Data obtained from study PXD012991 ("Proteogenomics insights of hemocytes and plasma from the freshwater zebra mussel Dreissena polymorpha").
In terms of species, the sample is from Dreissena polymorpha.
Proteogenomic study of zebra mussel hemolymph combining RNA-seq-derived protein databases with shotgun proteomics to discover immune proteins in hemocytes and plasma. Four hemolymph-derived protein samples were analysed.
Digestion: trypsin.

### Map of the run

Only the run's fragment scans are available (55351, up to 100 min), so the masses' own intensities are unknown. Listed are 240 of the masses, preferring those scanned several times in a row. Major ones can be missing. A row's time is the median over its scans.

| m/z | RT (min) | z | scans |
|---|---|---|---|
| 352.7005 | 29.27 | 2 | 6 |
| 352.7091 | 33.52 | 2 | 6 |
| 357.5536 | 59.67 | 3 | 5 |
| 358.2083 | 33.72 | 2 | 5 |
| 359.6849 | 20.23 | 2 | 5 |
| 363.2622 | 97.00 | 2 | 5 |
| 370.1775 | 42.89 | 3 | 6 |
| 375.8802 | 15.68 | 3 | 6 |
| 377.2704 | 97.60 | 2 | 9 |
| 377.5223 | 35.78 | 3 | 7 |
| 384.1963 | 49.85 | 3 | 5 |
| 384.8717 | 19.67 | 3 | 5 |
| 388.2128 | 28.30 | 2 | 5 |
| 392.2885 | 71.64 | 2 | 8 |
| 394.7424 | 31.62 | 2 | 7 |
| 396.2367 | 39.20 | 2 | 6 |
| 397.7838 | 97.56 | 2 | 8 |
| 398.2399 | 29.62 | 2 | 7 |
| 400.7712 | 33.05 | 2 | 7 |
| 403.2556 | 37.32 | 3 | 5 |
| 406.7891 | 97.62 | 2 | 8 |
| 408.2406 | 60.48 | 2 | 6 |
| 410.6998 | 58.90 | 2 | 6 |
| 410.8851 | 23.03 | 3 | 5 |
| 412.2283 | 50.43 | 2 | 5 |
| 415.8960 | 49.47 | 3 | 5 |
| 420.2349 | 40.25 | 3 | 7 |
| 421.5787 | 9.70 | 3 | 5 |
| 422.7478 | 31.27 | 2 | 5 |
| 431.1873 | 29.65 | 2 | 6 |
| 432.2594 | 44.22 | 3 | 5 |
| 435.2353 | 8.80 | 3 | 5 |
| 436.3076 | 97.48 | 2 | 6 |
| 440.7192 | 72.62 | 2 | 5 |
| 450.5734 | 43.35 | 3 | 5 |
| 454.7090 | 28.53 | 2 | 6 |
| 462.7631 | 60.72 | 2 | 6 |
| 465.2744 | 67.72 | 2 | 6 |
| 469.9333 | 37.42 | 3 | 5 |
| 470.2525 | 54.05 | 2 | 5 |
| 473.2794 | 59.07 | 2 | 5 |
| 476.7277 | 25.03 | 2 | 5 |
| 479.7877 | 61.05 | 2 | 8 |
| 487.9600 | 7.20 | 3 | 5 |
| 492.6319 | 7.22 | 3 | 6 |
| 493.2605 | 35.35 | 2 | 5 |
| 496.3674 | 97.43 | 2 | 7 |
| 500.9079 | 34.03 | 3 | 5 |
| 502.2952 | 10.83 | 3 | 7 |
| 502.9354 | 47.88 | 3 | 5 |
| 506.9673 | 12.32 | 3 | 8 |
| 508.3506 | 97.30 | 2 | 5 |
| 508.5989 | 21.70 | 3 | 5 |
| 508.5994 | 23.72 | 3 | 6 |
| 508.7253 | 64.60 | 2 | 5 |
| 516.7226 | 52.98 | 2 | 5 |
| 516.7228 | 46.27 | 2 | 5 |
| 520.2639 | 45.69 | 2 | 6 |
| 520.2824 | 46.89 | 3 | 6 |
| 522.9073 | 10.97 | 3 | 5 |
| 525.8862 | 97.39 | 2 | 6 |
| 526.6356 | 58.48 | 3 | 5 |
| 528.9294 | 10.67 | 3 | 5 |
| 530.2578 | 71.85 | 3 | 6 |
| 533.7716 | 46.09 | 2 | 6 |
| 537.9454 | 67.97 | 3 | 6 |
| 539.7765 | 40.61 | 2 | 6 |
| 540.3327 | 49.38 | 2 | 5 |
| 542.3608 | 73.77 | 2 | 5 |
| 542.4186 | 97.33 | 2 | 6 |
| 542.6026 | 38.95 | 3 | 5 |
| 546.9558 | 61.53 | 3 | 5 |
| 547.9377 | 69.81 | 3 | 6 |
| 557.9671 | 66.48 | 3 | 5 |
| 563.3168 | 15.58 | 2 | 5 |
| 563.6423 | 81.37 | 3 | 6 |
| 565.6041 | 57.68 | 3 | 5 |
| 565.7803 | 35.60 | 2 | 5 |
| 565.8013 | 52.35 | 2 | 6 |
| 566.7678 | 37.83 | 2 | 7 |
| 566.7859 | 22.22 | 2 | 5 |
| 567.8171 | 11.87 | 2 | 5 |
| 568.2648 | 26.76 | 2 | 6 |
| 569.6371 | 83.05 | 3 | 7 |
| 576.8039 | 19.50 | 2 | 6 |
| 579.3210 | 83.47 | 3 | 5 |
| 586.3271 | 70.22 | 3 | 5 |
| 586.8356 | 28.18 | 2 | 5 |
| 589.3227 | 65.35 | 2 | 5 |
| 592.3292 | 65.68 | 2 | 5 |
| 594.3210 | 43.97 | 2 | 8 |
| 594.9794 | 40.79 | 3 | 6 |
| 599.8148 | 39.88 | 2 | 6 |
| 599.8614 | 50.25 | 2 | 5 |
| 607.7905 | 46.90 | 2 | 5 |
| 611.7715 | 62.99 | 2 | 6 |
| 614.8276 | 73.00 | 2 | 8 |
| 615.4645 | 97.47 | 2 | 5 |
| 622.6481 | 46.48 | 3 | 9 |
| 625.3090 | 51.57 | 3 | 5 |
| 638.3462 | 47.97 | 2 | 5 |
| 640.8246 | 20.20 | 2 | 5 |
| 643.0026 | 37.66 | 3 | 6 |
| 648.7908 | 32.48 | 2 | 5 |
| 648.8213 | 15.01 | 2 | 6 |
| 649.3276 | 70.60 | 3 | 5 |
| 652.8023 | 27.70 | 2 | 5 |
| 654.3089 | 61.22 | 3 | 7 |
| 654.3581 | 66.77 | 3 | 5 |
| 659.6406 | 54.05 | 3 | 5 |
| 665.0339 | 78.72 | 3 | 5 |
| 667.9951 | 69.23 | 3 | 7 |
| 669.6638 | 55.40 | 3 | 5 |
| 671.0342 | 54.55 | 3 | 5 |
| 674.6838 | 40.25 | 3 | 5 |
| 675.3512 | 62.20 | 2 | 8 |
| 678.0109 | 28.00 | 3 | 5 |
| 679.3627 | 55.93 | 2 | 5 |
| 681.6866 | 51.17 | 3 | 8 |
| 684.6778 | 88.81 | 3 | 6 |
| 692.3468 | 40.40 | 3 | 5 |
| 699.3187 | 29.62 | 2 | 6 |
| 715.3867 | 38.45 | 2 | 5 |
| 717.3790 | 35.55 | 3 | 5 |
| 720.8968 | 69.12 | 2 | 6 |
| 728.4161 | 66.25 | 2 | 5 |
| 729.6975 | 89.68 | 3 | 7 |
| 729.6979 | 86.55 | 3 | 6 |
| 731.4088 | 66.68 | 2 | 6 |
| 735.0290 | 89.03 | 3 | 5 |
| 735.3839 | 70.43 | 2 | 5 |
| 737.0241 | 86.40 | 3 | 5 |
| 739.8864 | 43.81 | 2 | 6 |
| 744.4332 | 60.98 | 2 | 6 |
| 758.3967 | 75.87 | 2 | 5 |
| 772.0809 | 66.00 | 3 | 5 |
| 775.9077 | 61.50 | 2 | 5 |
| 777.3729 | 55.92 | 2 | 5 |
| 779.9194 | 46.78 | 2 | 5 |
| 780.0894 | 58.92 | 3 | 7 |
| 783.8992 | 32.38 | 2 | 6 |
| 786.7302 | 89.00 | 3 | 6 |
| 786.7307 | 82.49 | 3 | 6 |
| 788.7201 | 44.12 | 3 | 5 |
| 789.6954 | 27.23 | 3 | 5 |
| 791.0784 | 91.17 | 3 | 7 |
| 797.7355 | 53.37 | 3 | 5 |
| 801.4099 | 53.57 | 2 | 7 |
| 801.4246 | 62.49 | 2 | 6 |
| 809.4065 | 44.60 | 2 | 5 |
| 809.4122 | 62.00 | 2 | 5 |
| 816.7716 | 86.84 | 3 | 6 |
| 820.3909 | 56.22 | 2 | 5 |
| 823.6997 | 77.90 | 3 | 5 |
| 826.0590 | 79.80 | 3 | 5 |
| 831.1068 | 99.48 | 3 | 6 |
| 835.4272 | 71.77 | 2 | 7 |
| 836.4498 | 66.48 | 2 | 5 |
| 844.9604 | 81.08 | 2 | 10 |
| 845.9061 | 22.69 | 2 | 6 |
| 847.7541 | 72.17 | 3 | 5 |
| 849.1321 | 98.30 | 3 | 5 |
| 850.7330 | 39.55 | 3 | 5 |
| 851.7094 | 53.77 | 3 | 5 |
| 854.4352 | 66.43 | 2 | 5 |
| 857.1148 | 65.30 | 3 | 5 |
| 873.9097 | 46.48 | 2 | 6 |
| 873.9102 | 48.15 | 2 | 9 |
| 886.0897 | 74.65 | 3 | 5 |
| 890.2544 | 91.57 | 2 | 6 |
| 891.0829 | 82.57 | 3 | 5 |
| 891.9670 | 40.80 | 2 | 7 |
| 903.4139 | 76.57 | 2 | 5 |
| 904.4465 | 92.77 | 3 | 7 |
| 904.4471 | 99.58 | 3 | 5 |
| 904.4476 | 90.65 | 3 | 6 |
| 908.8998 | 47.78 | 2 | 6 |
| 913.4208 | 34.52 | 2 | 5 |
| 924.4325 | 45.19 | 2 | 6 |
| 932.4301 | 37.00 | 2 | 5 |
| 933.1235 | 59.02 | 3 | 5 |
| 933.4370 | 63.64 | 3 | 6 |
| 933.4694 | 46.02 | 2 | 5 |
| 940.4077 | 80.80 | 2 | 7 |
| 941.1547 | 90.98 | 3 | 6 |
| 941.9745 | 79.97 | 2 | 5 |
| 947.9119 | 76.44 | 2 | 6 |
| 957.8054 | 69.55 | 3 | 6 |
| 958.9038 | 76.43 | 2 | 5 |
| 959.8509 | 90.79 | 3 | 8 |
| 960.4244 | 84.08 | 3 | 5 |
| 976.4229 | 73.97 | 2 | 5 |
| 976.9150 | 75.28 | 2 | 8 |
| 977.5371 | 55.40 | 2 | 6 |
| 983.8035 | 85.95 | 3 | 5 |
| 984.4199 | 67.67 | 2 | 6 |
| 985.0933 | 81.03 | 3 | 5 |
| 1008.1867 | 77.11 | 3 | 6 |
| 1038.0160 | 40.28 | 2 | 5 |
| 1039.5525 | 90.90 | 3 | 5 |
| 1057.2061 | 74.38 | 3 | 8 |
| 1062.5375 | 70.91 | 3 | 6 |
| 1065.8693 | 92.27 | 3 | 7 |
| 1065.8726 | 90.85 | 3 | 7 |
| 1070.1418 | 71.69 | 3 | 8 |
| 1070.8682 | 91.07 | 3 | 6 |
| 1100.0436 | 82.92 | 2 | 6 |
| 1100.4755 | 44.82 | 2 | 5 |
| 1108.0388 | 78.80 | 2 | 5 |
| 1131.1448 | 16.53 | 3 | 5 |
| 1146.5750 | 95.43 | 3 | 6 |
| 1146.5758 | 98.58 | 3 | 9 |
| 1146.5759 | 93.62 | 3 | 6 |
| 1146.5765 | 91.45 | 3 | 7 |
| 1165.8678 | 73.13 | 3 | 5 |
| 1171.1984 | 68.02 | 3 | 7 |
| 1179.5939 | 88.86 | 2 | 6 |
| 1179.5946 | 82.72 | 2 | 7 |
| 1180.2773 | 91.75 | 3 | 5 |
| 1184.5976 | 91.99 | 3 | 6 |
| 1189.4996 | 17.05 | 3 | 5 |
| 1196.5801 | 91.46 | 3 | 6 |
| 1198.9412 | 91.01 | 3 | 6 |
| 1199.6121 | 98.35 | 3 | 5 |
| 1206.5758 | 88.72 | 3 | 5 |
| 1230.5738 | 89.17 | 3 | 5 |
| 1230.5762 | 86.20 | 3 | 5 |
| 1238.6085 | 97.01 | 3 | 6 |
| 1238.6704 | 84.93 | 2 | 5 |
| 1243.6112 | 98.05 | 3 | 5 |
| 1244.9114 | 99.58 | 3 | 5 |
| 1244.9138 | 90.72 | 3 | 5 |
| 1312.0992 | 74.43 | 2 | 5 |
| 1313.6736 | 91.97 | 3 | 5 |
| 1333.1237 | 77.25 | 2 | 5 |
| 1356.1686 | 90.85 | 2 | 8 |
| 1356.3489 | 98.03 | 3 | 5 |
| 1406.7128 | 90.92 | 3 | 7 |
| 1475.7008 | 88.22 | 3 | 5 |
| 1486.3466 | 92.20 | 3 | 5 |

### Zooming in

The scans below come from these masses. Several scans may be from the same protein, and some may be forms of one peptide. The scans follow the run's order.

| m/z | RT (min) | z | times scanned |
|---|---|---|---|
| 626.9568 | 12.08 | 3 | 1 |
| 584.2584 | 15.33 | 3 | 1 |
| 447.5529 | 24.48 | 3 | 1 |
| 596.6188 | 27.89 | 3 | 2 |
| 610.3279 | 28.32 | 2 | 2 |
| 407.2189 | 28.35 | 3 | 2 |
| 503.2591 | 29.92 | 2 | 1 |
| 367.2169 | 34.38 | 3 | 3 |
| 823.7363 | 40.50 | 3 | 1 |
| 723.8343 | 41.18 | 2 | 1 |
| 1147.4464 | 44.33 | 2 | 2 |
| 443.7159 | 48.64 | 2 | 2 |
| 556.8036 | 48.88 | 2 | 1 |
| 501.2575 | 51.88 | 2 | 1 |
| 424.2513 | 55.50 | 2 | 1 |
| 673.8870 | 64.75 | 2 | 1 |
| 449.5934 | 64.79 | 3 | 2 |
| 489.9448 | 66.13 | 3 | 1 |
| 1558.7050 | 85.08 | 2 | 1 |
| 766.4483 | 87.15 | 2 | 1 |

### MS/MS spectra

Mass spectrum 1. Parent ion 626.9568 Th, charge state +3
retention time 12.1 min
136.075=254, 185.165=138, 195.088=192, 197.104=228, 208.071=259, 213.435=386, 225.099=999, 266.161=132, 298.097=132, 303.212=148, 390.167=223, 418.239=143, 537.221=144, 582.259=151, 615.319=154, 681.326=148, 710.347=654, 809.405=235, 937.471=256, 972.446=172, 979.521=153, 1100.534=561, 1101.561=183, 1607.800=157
Marked peaks: 303.212 y2 +RK | 418.239 y3 +D | 710.347 y5 +YE | 809.405 y6 +V | 937.471 y7 +Q | 1100.534 y8 +Y | 225.099 b2 +SH | 390.167 b6++ | 197.104 a2 | 266.161 int HK | 298.097 int C[Carbamidomethyl]H | 136.075 Y immonium
Candidate sequences: {"SHEC[Carbamidomethyl]HKYQVYEDRK": "99%"}

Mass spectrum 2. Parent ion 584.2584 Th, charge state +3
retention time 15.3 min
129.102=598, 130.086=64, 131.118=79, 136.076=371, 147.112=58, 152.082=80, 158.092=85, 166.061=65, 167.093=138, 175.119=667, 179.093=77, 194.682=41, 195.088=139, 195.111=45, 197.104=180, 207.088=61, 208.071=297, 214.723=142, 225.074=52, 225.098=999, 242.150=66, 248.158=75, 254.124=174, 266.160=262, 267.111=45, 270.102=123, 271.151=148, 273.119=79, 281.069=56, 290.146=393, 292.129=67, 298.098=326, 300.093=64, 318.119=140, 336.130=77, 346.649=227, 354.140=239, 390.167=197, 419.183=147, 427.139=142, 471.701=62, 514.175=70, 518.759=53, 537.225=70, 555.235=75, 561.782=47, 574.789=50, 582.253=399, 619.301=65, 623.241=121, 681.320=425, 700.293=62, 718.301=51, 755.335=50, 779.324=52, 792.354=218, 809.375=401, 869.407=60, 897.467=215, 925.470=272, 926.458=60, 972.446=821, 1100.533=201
Relative to scan 1, the neutral mass is about 128.10 Da lighter. Recurring here: scan 1's b2 and b6++. Shifted by that mass: that scan's y2 to 175.119 (y1 here), y3 to 290.146 (y2 here), y5 to 582.253 (y4 here), y6 to 681.320 (y5 here), y7 to 809.375 (y6 here).
Marked peaks: 175.119 y1 +R | 290.146 y2 +D | 419.183 y3 +E | 582.253 y4 +Y | 681.320 y5 +V | 809.375 y6 +Q | 972.446 y7 +Y | 1100.533 y8 +K | 619.301 y9++ +H | 225.098 b2 +SH | 354.140 b3 +E | 514.175 b4 +C[Carbamidomethyl] | 779.324 b6 +HK | 390.167 b6++ | 471.701 b7++ +Y | 158.092 y1-NH3 | 273.119 y2-NH3 | 792.354 y6-NH3 | 755.335 y11-NH3++ | 207.088 b2-H2O | 336.130 b3-H2O | 197.104 a2 | 266.160 int HK | 267.111 int HE | 270.102 int C[Carbamidomethyl]H-CO | 292.129 int YQ | 298.098 int C[Carbamidomethyl]H | 427.139 int HEC[Carbamidomethyl] | 555.235 int EC[Carbamidomethyl]HK | 136.076 Y immonium
Candidate sequences: {"SHEC[Carbamidomethyl]HKYQVYEDR": "99%"}

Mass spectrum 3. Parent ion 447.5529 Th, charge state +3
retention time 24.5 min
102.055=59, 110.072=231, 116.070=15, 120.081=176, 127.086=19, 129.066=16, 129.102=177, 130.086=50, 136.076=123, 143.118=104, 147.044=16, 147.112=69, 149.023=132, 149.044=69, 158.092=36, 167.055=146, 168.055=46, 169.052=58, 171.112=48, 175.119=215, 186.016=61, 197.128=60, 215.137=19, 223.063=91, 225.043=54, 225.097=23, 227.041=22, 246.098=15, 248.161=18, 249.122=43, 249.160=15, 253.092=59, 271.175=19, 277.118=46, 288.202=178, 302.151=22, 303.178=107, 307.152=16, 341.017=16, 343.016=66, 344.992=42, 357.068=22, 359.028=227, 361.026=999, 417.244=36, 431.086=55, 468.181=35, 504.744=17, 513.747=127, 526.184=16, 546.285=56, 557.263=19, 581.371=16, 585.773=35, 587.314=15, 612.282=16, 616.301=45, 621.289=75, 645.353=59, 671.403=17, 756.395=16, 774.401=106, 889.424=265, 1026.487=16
Marked peaks: 175.119 y1 +R | 288.202 y2 +I | 417.244 y3 +E | 546.285 y4 +E | 645.353 y5 +V | 774.401 y6 +E | 889.424 y7 +D | 1026.487 y8 +H | 513.747 y8++ | 557.263 y9++ +S | 585.773 y10++ +G | 621.289 y11++ +A | 171.112 b2 +VA | 158.092 y1-NH3 | 271.175 y2-NH3 | 756.395 y6-H2O | 504.744 y8-H2O++ | 612.282 y11-H2O++ | 143.118 a2 | 102.055 E immonium | 110.072 H immonium
Candidate sequences: {"VAGSHDEVEEIR": "99%"}

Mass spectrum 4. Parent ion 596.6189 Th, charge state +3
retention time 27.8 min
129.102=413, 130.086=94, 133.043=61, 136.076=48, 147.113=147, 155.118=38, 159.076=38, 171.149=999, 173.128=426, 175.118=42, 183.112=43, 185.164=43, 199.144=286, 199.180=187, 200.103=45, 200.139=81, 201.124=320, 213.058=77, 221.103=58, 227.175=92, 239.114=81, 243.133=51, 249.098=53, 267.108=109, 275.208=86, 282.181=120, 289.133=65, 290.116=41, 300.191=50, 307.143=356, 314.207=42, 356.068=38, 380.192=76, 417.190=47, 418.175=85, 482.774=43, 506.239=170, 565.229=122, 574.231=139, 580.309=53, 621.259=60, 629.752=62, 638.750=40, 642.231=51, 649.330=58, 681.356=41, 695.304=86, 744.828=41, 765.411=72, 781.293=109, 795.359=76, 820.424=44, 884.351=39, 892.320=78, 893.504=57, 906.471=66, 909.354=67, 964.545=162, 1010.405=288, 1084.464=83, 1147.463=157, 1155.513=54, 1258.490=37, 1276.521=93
Marked peaks: 147.113 y1 +K | 307.143 y2 +C[Carbamidomethyl] | 506.239 y4 +AQ | 621.259 y5 +D | 781.293 y6 +C[Carbamidomethyl] | 909.354 y7 +Q | 1010.405 y8 +T | 1147.463 y9 +H | 574.231 y9++ | 1276.521 y10 +E | 638.750 y10++ | 695.304 y11++ +I | 744.828 y12++ +V | 795.359 y13++ +T | 199.144 b2 +VV | 300.191 b3 +T | 129.102 y1-H2O | 130.086 y1-NH3 | 289.133 y2-H2O | 290.116 y2-NH3 | 417.190 y3-H2O | 418.175 y3-NH3 | 892.320 y7-NH3 | 565.229 y9-H2O++ | 1258.490 y10-H2O | 629.752 y10-H2O++ | 282.181 b3-H2O | 171.149 a2 | 173.128 int VT-CO | 183.112 int VT-H2O | 200.103 int AQ | 201.124 int VT | 221.103 int HT-H2O | 239.114 int HT | 243.133 int IE | 249.098 int EH-H2O | 267.108 int EH | 314.207 int TVI | 380.192 int IEH | 133.043 C(cam) immonium
Candidate sequences: {"VVTVIEHTQC[Carbamidomethyl]DAQC[Carbamidomethyl]K": "99%"}

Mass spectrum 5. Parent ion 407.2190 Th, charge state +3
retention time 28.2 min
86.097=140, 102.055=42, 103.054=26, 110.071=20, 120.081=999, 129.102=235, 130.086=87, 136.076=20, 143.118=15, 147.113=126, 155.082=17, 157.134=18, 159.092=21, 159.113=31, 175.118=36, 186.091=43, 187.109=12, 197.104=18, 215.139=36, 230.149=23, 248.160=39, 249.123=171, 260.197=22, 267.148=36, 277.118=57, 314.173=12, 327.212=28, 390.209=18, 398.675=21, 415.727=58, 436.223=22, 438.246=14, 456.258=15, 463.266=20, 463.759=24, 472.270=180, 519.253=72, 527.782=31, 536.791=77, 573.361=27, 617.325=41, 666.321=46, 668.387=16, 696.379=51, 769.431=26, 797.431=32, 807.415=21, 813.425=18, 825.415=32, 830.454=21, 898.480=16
Marked peaks: 147.113 y1 +K | 248.160 y2 +T | 617.325 y6 | 830.454 y8 +GR | 415.727 y8++ | 472.270 y9++ +L | 536.791 y10++ +E | 277.118 b2 +FE | 129.102 y1-H2O | 130.086 y1-NH3 | 230.149 y2-H2O | 813.425 y8-NH3 | 463.266 y9-H2O++ | 463.759 y9-NH3++ | 527.782 y10-H2O++ | 249.123 a2 | 327.212 int LGR | 456.258 int ELGR | 86.097 L/I immonium | 102.055 E immonium | 120.081 F immonium
Candidate sequences: {"FELGRPASNTK": "99%"}

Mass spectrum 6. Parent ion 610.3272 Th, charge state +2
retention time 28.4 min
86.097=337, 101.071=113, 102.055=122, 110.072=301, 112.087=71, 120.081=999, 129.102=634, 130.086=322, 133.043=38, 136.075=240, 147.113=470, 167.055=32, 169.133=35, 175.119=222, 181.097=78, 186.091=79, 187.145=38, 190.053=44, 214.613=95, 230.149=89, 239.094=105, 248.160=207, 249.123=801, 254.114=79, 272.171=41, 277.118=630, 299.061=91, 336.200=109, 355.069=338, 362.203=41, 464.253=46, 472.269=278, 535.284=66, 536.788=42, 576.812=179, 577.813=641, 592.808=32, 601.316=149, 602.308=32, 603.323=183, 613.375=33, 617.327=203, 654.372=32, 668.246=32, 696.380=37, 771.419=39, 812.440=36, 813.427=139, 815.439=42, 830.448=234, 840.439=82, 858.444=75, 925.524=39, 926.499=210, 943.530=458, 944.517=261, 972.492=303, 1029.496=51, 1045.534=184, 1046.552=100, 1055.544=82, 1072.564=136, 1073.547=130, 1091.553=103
Same neutral mass as scan 5, at another charge and at about the same time. Shared peaks include that scan's b2, y1, y2, y6, y8, y9++ and y10++.
Marked peaks: 147.113 y1 +K | 248.160 y2 +T | 362.203 y3 +N | 617.327 y6 +PAS | 830.448 y8 +GR | 943.530 y9 +L | 472.269 y9++ | 1072.564 y10 +E | 536.788 y10++ | 277.118 b2 +FE | 603.323 b5 +LGR | 771.419 b7 +PA | 858.444 b8 +S | 972.492 b9 +N | 1073.547 b10 +T | 129.102 y1-H2O | 130.086 y1-NH3 | 230.149 y2-H2O | 812.440 y8-H2O | 813.427 y8-NH3 | 925.524 y9-H2O | 926.499 y9-NH3 | 840.439 b8-H2O | 1055.544 b10-H2O | 249.123 a2 | 601.316 parent-H2O++ | 86.097 L/I immonium | 102.055 E immonium | 112.087 R-NH3 immonium | 120.081 F immonium
Candidate sequences: {"FELGRPASNTK": "99%"}

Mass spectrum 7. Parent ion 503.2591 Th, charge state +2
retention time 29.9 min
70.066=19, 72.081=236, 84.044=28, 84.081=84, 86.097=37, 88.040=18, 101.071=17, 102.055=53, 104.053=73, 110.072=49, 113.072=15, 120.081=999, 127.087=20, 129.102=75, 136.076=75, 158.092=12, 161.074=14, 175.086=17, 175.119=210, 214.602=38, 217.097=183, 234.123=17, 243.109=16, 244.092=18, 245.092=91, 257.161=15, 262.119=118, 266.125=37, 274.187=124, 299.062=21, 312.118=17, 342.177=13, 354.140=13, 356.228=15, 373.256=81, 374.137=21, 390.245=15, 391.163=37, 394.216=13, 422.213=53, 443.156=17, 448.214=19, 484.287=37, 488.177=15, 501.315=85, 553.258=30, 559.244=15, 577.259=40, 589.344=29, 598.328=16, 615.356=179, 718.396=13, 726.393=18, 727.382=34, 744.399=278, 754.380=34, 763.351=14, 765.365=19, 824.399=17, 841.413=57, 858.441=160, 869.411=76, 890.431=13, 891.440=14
Marked peaks: 175.119 y1 +R | 274.187 y2 +V | 373.256 y3 +V | 501.315 y4 +Q | 615.356 y5 +N | 744.399 y6 +E | 858.441 y7 +N | 262.119 b2 +FN | 391.163 b3 +E | 158.092 y1-NH3 | 257.161 y2-NH3 | 356.228 y3-NH3 | 484.287 y4-NH3 | 598.328 y5-NH3 | 726.393 y6-H2O | 841.413 y7-NH3 | 245.092 b2-NH3 | 374.137 b3-NH3 | 488.177 b4-NH3 | 234.123 a2 | 243.109 int NQ | 244.092 int NE | 342.177 int NQV | 72.081 V immonium | 84.044 E-H2O immonium | 101.071 Q immonium | 102.055 E immonium | 120.081 F immonium
Candidate sequences: {"FNENQVVR": "99%"}

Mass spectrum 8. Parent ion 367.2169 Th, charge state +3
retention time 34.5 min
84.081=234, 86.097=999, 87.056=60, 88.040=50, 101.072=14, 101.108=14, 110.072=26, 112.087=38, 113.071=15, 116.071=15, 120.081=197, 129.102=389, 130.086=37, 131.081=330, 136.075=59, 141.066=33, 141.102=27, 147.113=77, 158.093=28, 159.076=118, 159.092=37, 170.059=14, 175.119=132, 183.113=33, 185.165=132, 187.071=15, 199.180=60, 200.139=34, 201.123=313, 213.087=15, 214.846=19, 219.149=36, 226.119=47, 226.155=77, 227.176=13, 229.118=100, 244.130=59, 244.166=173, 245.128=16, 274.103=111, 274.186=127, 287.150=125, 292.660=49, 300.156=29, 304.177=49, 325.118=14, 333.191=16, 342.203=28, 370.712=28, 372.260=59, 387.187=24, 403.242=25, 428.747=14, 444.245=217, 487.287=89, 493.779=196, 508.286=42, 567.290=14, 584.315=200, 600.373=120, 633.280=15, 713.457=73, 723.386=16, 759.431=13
Marked peaks: 147.113 y1 +K | 244.166 y2 +P | 372.260 y3 +K | 487.287 y4 +D | 600.373 y5 +I | 713.457 y6 +L | 159.076 b2 +SA | 274.103 b3 +D | 387.187 b4 +L | 428.747 b8++ | 129.102 y1-H2O | 130.086 y1-NH3 | 226.155 y2-H2O | 141.066 b2-H2O | 131.081 a2 | 300.156 int ADL | 342.203 int DLL | 84.081 K-NH3 immonium | 86.097 L/I immonium | 88.040 D immonium | 101.108 K immonium
Candidate sequences: {"SADLLIDKPK": "99%"}

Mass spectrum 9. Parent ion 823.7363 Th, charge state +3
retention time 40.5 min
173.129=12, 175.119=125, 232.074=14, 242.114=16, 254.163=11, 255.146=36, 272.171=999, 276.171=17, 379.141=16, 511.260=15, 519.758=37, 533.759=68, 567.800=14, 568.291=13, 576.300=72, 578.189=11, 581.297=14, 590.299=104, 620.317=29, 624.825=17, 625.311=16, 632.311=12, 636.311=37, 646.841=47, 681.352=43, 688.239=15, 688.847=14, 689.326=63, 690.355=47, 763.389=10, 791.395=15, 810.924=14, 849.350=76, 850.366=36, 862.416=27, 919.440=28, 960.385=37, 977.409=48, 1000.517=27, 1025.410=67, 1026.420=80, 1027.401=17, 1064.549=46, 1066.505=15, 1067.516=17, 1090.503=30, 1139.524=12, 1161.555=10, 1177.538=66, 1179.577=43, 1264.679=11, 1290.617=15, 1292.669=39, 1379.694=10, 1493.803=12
Marked peaks: 175.119 y1 +R | 272.171 y2 +P | 632.311 y6 | 689.326 y7 +G | 849.350 y8 +C[Carbamidomethyl] | 977.409 y9 +Q | 1090.503 y10 +L | 1177.538 y11 +S | 1290.617 y12 +I | 791.395 b7 | 862.416 b8 +A | 919.440 b9 +G | 1066.505 b10 +F | 533.759 b10++ | 1179.577 b11 +L | 590.299 b11++ | 1292.669 b12 +I | 646.841 b12++ | 1379.694 b13 +S | 690.355 b13++ | 810.924 b15++ +LQ | 254.163 y2-H2O | 255.146 y2-NH3 | 960.385 y9-NH3 | 242.114 b3-H2O | 636.311 b6-H2O | 581.297 b11-H2O++ | 681.352 b13-H2O++ | 1139.524 b22-NH3++ | 763.389 a7 | 1264.679 a12 | 1067.516 b10 iso1
Candidate sequences: {"GTTEKHHAGFLISLQC[Carbamidomethyl]GGSTDPR": "99%"}

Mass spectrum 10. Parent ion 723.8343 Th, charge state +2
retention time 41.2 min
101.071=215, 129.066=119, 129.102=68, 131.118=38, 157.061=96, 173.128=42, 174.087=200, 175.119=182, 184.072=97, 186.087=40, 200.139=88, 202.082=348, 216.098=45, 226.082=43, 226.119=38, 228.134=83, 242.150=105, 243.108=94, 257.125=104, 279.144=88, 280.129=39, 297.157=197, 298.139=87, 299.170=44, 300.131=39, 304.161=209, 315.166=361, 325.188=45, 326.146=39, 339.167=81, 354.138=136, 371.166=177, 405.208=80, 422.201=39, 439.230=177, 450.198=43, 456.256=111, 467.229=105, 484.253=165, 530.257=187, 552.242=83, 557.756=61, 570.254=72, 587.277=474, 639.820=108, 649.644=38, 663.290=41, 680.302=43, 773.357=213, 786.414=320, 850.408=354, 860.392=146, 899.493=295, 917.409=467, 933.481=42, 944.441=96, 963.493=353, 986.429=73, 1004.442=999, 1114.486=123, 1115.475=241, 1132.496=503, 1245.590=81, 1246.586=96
Marked peaks: 175.119 y1 +R | 304.161 y2 +E | 773.357 y6 | 1004.442 y9 +SGS | 1132.496 y10 +Q | 1245.590 y11 +L | 202.082 b2 +NS | 315.166 b3 +L | 530.257 b5 +QS | 587.277 b6 +G | 860.392 b8 +SW | 917.409 b9 +G | 986.429 y9-H2O | 1114.486 y10-H2O | 1115.475 y10-NH3 | 184.072 b2-H2O | 297.157 b3-H2O | 298.139 b3-NH3 | 570.254 b6-NH3 | 174.087 a2 | 216.098 int QS | 242.150 int LQ | 101.071 Q immonium | 1246.586 y11 iso1
Candidate sequences: {"NSLQSGSWGPEER": "99%"}
Probably mixed in: AGQNIIGLQM[Oxidation]GSNK [z=2] - 129.066 b2 | 257.125 b3 | 371.166 b4 | 405.208 y4 | 484.253 b5 | 552.242 y5 | 680.302 y6 | 850.408 y8 | 963.493 y9

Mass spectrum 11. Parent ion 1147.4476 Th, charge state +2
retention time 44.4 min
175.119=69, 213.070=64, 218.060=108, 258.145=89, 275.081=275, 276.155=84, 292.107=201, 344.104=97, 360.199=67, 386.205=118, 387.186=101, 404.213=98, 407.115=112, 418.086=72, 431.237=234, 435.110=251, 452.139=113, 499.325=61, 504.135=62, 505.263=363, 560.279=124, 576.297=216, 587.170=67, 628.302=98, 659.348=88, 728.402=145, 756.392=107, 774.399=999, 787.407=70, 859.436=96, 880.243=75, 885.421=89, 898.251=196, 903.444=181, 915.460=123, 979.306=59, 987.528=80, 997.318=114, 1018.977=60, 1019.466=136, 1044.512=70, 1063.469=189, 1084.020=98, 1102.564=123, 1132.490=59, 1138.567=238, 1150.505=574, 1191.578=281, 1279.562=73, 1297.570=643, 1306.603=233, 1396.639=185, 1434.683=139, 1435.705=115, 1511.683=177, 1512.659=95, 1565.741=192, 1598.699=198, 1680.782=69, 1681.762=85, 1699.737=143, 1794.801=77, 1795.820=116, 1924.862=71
Marked peaks: 276.155 y2 +EK | 404.213 y3 +Q | 505.263 y4 +T | 576.297 y5 +A | 774.399 y7 +PT | 903.444 y8 +E | 1063.469 y9 +C[Carbamidomethyl] | 1150.505 y10 +S | 1297.570 y11 +F | 1396.639 y12 +V | 1598.699 y14 +SD | 1699.737 y15 +T | 218.060 b2 +C[Carbamidomethyl]G | 275.081 b3 +G | 435.110 b4 +C[Carbamidomethyl] | 898.251 b8 | 997.318 b9 +V | 258.145 y2-H2O | 386.205 y3-H2O | 387.186 y3-NH3 | 756.392 y7-H2O | 885.421 y8-H2O | 1132.490 y10-H2O | 1279.562 y11-H2O | 880.243 b8-H2O | 979.306 b9-H2O | 407.115 a4
Candidate sequences: {"C[Carbamidomethyl]GGC[Carbamidomethyl]C[Carbamidomethyl]TSDVFSC[Carbamidomethyl]EPTATQEK": "99%"}

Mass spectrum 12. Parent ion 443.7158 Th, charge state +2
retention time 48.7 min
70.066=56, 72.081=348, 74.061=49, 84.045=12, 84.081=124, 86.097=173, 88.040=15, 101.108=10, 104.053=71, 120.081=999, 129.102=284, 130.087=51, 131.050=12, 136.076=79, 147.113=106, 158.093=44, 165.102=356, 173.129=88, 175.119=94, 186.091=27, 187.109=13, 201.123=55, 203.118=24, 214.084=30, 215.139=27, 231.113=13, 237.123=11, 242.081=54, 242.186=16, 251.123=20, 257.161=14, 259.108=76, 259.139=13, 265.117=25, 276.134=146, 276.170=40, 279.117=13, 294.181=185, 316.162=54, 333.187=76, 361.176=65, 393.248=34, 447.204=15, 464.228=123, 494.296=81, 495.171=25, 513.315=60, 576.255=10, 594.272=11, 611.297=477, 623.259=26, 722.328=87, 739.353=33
Marked peaks: 175.119 y1 +R | 276.170 y2 +T | 333.187 y3 +G | 464.228 y4 +M | 611.297 y5 +F | 739.353 y6 +Q | 276.134 b2 +FQ | 158.093 y1-NH3 | 259.139 y2-NH3 | 316.162 y3-NH3 | 447.204 y4-NH3 | 594.272 y5-NH3 | 722.328 y6-NH3 | 361.176 y6-H2O++ | 259.108 b2-NH3 | 251.123 int FM-CO | 279.117 int FM | 74.061 T immonium | 84.045 Q-NH3 immonium | 104.053 M immonium | 120.081 F immonium
Candidate sequences: {"FQFMGTR": "99%"}

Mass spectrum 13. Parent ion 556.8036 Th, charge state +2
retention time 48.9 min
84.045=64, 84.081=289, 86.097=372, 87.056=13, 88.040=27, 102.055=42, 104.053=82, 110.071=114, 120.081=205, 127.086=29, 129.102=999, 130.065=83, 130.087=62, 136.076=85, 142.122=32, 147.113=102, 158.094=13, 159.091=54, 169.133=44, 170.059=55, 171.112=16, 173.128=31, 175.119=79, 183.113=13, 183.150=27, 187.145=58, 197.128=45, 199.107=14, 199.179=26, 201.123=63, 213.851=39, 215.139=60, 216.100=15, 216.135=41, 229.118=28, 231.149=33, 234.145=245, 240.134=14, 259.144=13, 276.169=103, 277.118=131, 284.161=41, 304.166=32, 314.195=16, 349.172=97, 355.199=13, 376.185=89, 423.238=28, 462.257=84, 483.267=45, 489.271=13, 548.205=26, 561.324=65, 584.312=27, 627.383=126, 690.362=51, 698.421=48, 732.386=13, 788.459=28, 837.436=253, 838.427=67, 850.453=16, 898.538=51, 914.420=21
Marked peaks: 147.113 y1 +K | 234.145 y2 +S | 349.172 y3 +D | 462.257 y4 +I | 561.324 y5 +V | 690.362 y6 +E | 837.436 y7 +F | 483.267 y8++ +K | 276.169 b2 +FK | 423.238 b3 +F | 129.102 y1-H2O | 130.087 y1-NH3 | 216.135 y2-H2O | 259.144 b2-NH3 | 376.185 int FEV | 489.271 int FEVI | 84.045 E-H2O immonium | 84.081 K-NH3 immonium | 86.097 L/I immonium | 88.040 D immonium | 102.055 E immonium | 120.081 F immonium
Candidate sequences: {"FKFEVIDSK": "99%"}

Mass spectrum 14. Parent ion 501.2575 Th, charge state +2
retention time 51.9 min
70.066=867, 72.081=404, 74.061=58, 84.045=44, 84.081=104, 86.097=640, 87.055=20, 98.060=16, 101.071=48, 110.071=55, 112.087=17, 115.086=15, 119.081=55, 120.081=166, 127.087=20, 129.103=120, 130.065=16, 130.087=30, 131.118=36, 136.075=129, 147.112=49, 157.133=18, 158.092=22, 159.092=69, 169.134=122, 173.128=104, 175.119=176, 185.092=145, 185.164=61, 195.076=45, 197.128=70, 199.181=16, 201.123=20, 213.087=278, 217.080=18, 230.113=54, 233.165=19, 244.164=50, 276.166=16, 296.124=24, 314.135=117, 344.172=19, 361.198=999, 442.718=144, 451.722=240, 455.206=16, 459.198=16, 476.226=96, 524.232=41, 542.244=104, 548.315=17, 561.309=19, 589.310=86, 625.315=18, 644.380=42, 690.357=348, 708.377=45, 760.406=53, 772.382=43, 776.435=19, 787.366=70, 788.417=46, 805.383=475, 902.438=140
Marked peaks: 175.119 y1 +R | 561.309 y4 +RTE | 690.357 y5 +E | 805.383 y6 +D | 902.438 y7 +P | 451.722 y7++ | 197.128 b2 +VP | 158.092 y1-NH3 | 787.366 y6-H2O | 442.718 y7-H2O++ | 169.134 a2 | 185.092 int PD-CO | 213.087 int PD | 70.066 P immonium | 72.081 V immonium | 74.061 T immonium | 84.045 E-H2O immonium | 112.087 R-NH3 immonium
Candidate sequences: {"VPDERTER": "40%", "something else": "60%"}

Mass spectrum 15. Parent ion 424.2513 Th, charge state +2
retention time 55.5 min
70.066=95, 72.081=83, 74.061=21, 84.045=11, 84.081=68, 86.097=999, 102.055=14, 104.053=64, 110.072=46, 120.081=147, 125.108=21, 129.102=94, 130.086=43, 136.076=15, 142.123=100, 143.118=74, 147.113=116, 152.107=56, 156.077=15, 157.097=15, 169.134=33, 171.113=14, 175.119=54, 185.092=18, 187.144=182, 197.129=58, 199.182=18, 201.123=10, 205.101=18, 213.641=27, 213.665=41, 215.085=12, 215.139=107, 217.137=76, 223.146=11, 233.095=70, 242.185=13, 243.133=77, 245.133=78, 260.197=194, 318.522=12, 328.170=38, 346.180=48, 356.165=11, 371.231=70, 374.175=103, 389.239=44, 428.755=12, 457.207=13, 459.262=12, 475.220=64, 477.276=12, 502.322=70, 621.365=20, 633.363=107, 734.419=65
Marked peaks: 147.113 y1 +K | 260.197 y2 +I | 389.239 y3 +E | 502.322 y4 +L | 633.363 y5 +M | 734.419 y6 +T | 215.139 b2 +LT | 346.180 b3 +M | 459.262 b4 +L | 129.102 y1-H2O | 130.086 y1-NH3 | 242.185 y2-H2O | 371.231 y3-H2O | 197.129 b2-H2O | 328.170 b3-H2O | 187.144 a2 | 205.101 int TM-CO | 215.085 int TM-H2O | 217.137 int ML-CO | 233.095 int TM | 243.133 int LE | 245.133 int ML | 356.165 int MLE-H2O | 374.175 int MLE | 475.220 int TMLE | 74.061 T immonium | 84.045 E-H2O immonium | 84.081 K-NH3 immonium | 86.097 L/I immonium | 102.055 E immonium | 104.053 M immonium
Candidate sequences: {"LTMLEIK": "95%"}

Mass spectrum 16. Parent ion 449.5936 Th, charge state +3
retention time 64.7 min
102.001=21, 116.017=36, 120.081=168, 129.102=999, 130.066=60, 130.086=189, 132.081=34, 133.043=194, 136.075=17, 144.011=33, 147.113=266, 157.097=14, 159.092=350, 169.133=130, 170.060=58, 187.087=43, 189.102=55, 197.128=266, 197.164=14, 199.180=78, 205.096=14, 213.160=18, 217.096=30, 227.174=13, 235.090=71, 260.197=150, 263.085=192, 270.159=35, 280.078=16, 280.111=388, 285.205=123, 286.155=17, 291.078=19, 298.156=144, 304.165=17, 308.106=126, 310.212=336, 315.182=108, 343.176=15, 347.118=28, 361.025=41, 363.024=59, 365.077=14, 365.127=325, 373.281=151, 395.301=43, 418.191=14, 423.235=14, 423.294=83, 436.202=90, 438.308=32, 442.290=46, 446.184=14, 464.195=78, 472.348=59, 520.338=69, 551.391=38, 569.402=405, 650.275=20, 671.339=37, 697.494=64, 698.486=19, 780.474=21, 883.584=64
Marked peaks: 147.113 y1 +K | 260.197 y2 +L | 373.281 y3 +L | 472.348 y4 +V | 569.402 y5 +P | 285.205 y5++ | 697.494 y6 +K | 883.584 y7 +W | 442.290 y7++ | 520.338 y9++ +GV | 308.106 b2 +C[Carbamidomethyl]F | 365.127 b3 +G | 464.195 b4 +V | 650.275 b5 +W | 129.102 y1-H2O | 130.086 y1-NH3 | 347.118 b3-H2O | 446.184 b4-H2O | 133.043 a1 | 280.111 a2 | 436.202 a4 | 157.097 int GV | 169.133 int PV-CO | 197.128 int PV | 199.180 int LL-CO | 205.096 int FG | 213.160 int VL | 227.174 int LL | 286.155 int VW | 304.165 int FGV | 310.212 int PVL | 315.182 int WK | 343.176 int GVW | 423.294 int PVLL | 438.308 int KPVL | 120.081 F immonium | 159.092 W immonium
Candidate sequences: {"C[Carbamidomethyl]FGVWKPVLLK": "99%"}

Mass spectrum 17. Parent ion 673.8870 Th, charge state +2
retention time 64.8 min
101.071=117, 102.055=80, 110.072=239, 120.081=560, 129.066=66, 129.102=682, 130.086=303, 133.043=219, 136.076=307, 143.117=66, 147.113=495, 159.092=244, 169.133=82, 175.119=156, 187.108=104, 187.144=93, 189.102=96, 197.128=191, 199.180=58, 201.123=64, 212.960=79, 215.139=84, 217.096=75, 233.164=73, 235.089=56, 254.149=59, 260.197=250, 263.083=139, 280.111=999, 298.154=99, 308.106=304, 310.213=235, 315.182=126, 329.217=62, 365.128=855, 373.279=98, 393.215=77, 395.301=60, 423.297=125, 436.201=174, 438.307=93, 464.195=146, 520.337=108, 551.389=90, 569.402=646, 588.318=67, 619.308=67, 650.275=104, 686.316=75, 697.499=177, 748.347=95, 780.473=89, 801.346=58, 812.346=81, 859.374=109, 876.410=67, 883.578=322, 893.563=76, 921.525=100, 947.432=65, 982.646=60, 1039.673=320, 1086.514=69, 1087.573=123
Same neutral mass as scan 16, in a different charge state and at about the same time. The peaks in common include that scan's b5, y1, y2, y3, y5, y6, y7 and y9++.
Marked peaks: 147.113 y1 +K | 260.197 y2 +L | 373.279 y3 +L | 569.402 y5 +PV | 697.499 y6 +K | 883.578 y7 +W | 982.646 y8 +V | 1039.673 y9 +G | 520.337 y9++ | 308.106 b2 +C[Carbamidomethyl]F | 365.128 b3 +G | 464.195 b4 +V | 650.275 b5 +W | 1087.573 b9 | 129.102 y1-H2O | 130.086 y1-NH3 | 133.043 a1 | 280.111 a2 | 436.201 a4 | 169.133 int PV-CO | 197.128 int PV | 310.213 int PVL | 315.182 int WK | 423.297 int PVLL | 438.307 int KPVL | 120.081 F immonium | 159.092 W immonium
Candidate sequences: {"C[Carbamidomethyl]FGVWKPVLLK": "99%"}

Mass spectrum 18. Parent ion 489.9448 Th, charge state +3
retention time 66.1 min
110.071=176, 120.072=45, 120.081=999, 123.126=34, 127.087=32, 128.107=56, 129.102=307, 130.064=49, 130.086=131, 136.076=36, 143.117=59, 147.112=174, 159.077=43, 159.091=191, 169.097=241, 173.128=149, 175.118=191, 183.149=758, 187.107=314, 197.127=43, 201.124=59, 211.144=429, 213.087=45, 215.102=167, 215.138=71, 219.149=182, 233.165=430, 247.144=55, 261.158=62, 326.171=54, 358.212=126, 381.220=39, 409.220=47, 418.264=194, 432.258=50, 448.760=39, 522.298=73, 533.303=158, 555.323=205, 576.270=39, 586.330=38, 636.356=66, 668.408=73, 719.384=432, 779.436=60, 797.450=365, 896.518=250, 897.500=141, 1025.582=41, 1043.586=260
Marked peaks: 147.112 y1 +K | 418.264 y4 +TGI | 555.323 y5 +H | 668.408 y6 +L | 797.450 y7 +E | 896.518 y8 +V | 448.760 y8++ | 1043.586 y9 +F | 522.298 y9++ | 215.102 b2 +VD | 129.102 y1-H2O | 130.086 y1-NH3 | 201.124 y4-NH3++ | 779.436 y7-H2O | 1025.582 y9-H2O | 187.107 a2 | 159.077 int TG | 183.149 int PL-CO | 211.144 int PL | 213.087 int DP | 219.149 int FV-CO | 233.165 int LF-CO | 247.144 int FV | 261.158 int LF | 326.171 int DPL | 358.212 int PLF | 409.220 int LHTG | 110.071 H immonium | 120.081 F immonium
Candidate sequences: {"VDPLFVELHTGIK": "99%"}

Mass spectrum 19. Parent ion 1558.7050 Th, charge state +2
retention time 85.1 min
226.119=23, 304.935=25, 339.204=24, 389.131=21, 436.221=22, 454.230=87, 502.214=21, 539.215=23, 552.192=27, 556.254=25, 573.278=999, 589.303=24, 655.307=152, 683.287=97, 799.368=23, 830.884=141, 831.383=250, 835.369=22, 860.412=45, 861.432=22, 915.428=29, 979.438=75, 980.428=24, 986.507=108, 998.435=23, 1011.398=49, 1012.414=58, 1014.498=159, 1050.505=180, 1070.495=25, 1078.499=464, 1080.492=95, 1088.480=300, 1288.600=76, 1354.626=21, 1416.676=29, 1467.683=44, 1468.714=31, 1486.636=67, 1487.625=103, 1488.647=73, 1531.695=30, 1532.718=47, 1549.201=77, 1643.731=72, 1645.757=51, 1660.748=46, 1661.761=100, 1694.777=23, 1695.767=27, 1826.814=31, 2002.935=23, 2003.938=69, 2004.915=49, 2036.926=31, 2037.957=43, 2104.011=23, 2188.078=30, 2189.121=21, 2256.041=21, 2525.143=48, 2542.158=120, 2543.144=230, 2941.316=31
Marked peaks: none made
Candidate sequences: unknown

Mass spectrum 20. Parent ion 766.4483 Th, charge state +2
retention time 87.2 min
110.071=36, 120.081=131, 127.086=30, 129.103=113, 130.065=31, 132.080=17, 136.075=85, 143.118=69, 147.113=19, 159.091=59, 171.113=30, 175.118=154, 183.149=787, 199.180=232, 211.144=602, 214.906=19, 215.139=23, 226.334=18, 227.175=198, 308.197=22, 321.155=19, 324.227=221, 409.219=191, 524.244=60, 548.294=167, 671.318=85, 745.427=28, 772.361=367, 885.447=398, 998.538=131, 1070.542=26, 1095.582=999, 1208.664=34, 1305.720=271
Marked peaks: 175.118 y1 +R | 409.219 y3 +AY | 524.244 y4 +D | 671.318 y5 +F | 772.361 y6 +T | 885.447 y7 +I | 998.538 y8 +L | 1095.582 y9 +P | 548.294 y9++ | 1208.664 y10 +L | 1305.720 y11 +P | 227.175 b2 +LL | 324.227 b3 +P | 321.155 y2-NH3 | 199.180 a2 | 183.149 int LP-CO | 211.144 int LP | 215.139 int IT | 308.197 int PLP | 120.081 F immonium | 136.075 Y immonium
Candidate sequences: {"LLPLPLITFDAYR": "99%"}

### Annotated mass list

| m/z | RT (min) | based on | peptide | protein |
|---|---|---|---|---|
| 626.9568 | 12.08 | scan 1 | SHEC[Carbamidomethyl]HKYQVYEDRK | Platelet-derived growth factor (PDGF) family profile domain-containing protein (A0A9D4QTC7) |
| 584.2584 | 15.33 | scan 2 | SHEC[Carbamidomethyl]HKYQVYEDR | Platelet-derived growth factor (PDGF) family profile domain-containing protein (A0A9D4QTC7) |
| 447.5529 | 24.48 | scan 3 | VAGSHDEVEEIR | Beta-chimaerin (A0A9D4MK32) |
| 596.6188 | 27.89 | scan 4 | VVTVIEHTQC[Carbamidomethyl]DAQC[Carbamidomethyl]K | Platelet-derived growth factor (PDGF) family profile domain-containing protein (A0A9D4QTC7) |
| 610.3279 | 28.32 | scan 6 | FELGRPASNTK | 40S ribosomal protein S8 (A0A9D4SBX3) |
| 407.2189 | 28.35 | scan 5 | FELGRPASNTK | 40S ribosomal protein S8 (A0A9D4SBX3) |
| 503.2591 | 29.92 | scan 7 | FNENQVVR | Galectin (A0A9D4H1M0) |
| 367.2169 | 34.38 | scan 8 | SADLLIDKPK | MICAL-like protein 2 (A0A9D4MA04) |
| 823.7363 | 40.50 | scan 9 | GTTEKHHAGFLISLQC[Carbamidomethyl]GGSTDPR | Galectin (A0A9D4H1M0) |
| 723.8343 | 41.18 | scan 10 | NSLQSGSWGPEER | Galectin (A0A9D4H1M0) |
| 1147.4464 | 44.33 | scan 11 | C[Carbamidomethyl]GGC[Carbamidomethyl]C[Carbamidomethyl]TSDVFSC[Carbamidomethyl]EPTATQEK | Platelet-derived growth factor (PDGF) family profile domain-containing protein (A0A9D4QTC7) |
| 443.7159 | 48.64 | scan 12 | FQFMGTR | Platelet-derived growth factor (PDGF) family profile domain-containing protein (A0A9D4QTC7) |
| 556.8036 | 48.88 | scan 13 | FKFEVIDSK | MICAL-like protein 2 (A0A9D4MA04) |
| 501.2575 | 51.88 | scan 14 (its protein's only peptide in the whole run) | VPDERTER (only a guess) | Uncharacterized protein (A0A9D3Y227), if the peptide is right (rests on one peptide) |
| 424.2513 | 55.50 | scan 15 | LTMLEIK | MICAL-like protein 2 (A0A9D4MA04) |
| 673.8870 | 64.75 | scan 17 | C[Carbamidomethyl]FGVWKPVLLK | Platelet-derived growth factor (PDGF) family profile domain-containing protein (A0A9D4QTC7) |
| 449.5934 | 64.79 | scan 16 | C[Carbamidomethyl]FGVWKPVLLK | Platelet-derived growth factor (PDGF) family profile domain-containing protein (A0A9D4QTC7) |
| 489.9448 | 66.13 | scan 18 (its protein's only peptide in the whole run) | VDPLFVELHTGIK | Uncharacterized protein (A0A9D4N4I6) (rests on one peptide) |
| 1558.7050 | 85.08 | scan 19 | unknown | - |
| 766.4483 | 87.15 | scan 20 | LLPLPLITFDAYR | Beta-chimaerin (A0A9D4MK32) |

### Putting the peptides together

- Scans 1, 2, 4, 11, 12, 16 and 17: 6 peptides of Platelet-derived growth factor (PDGF) family profile domain-containing protein (DPMN_116218, A0A9D4QTC7). These scans cover residues 110-129, 146-167, 170-183 and 341-351 of its 363 residues.
- Scans 3 and 20: 2 peptides of Beta-chimaerin (DPMN_001823, A0A9D4MK32). These scans cover residues 331-342 and 375-387 of its 487 residues.
- Scans 7, 9 and 10: 3 peptides of Galectin (DPMN_127219, A0A9D4H1M0). These scans cover residues 181-203 and 214-234 of its 351 residues.
- Scans 8, 13 and 15: 3 peptides of MICAL-like protein 2 (DPMN_036752, A0A9D4MA04). These scans cover residues 778-787, 931-939 and 997-1003 of its 1211 residues.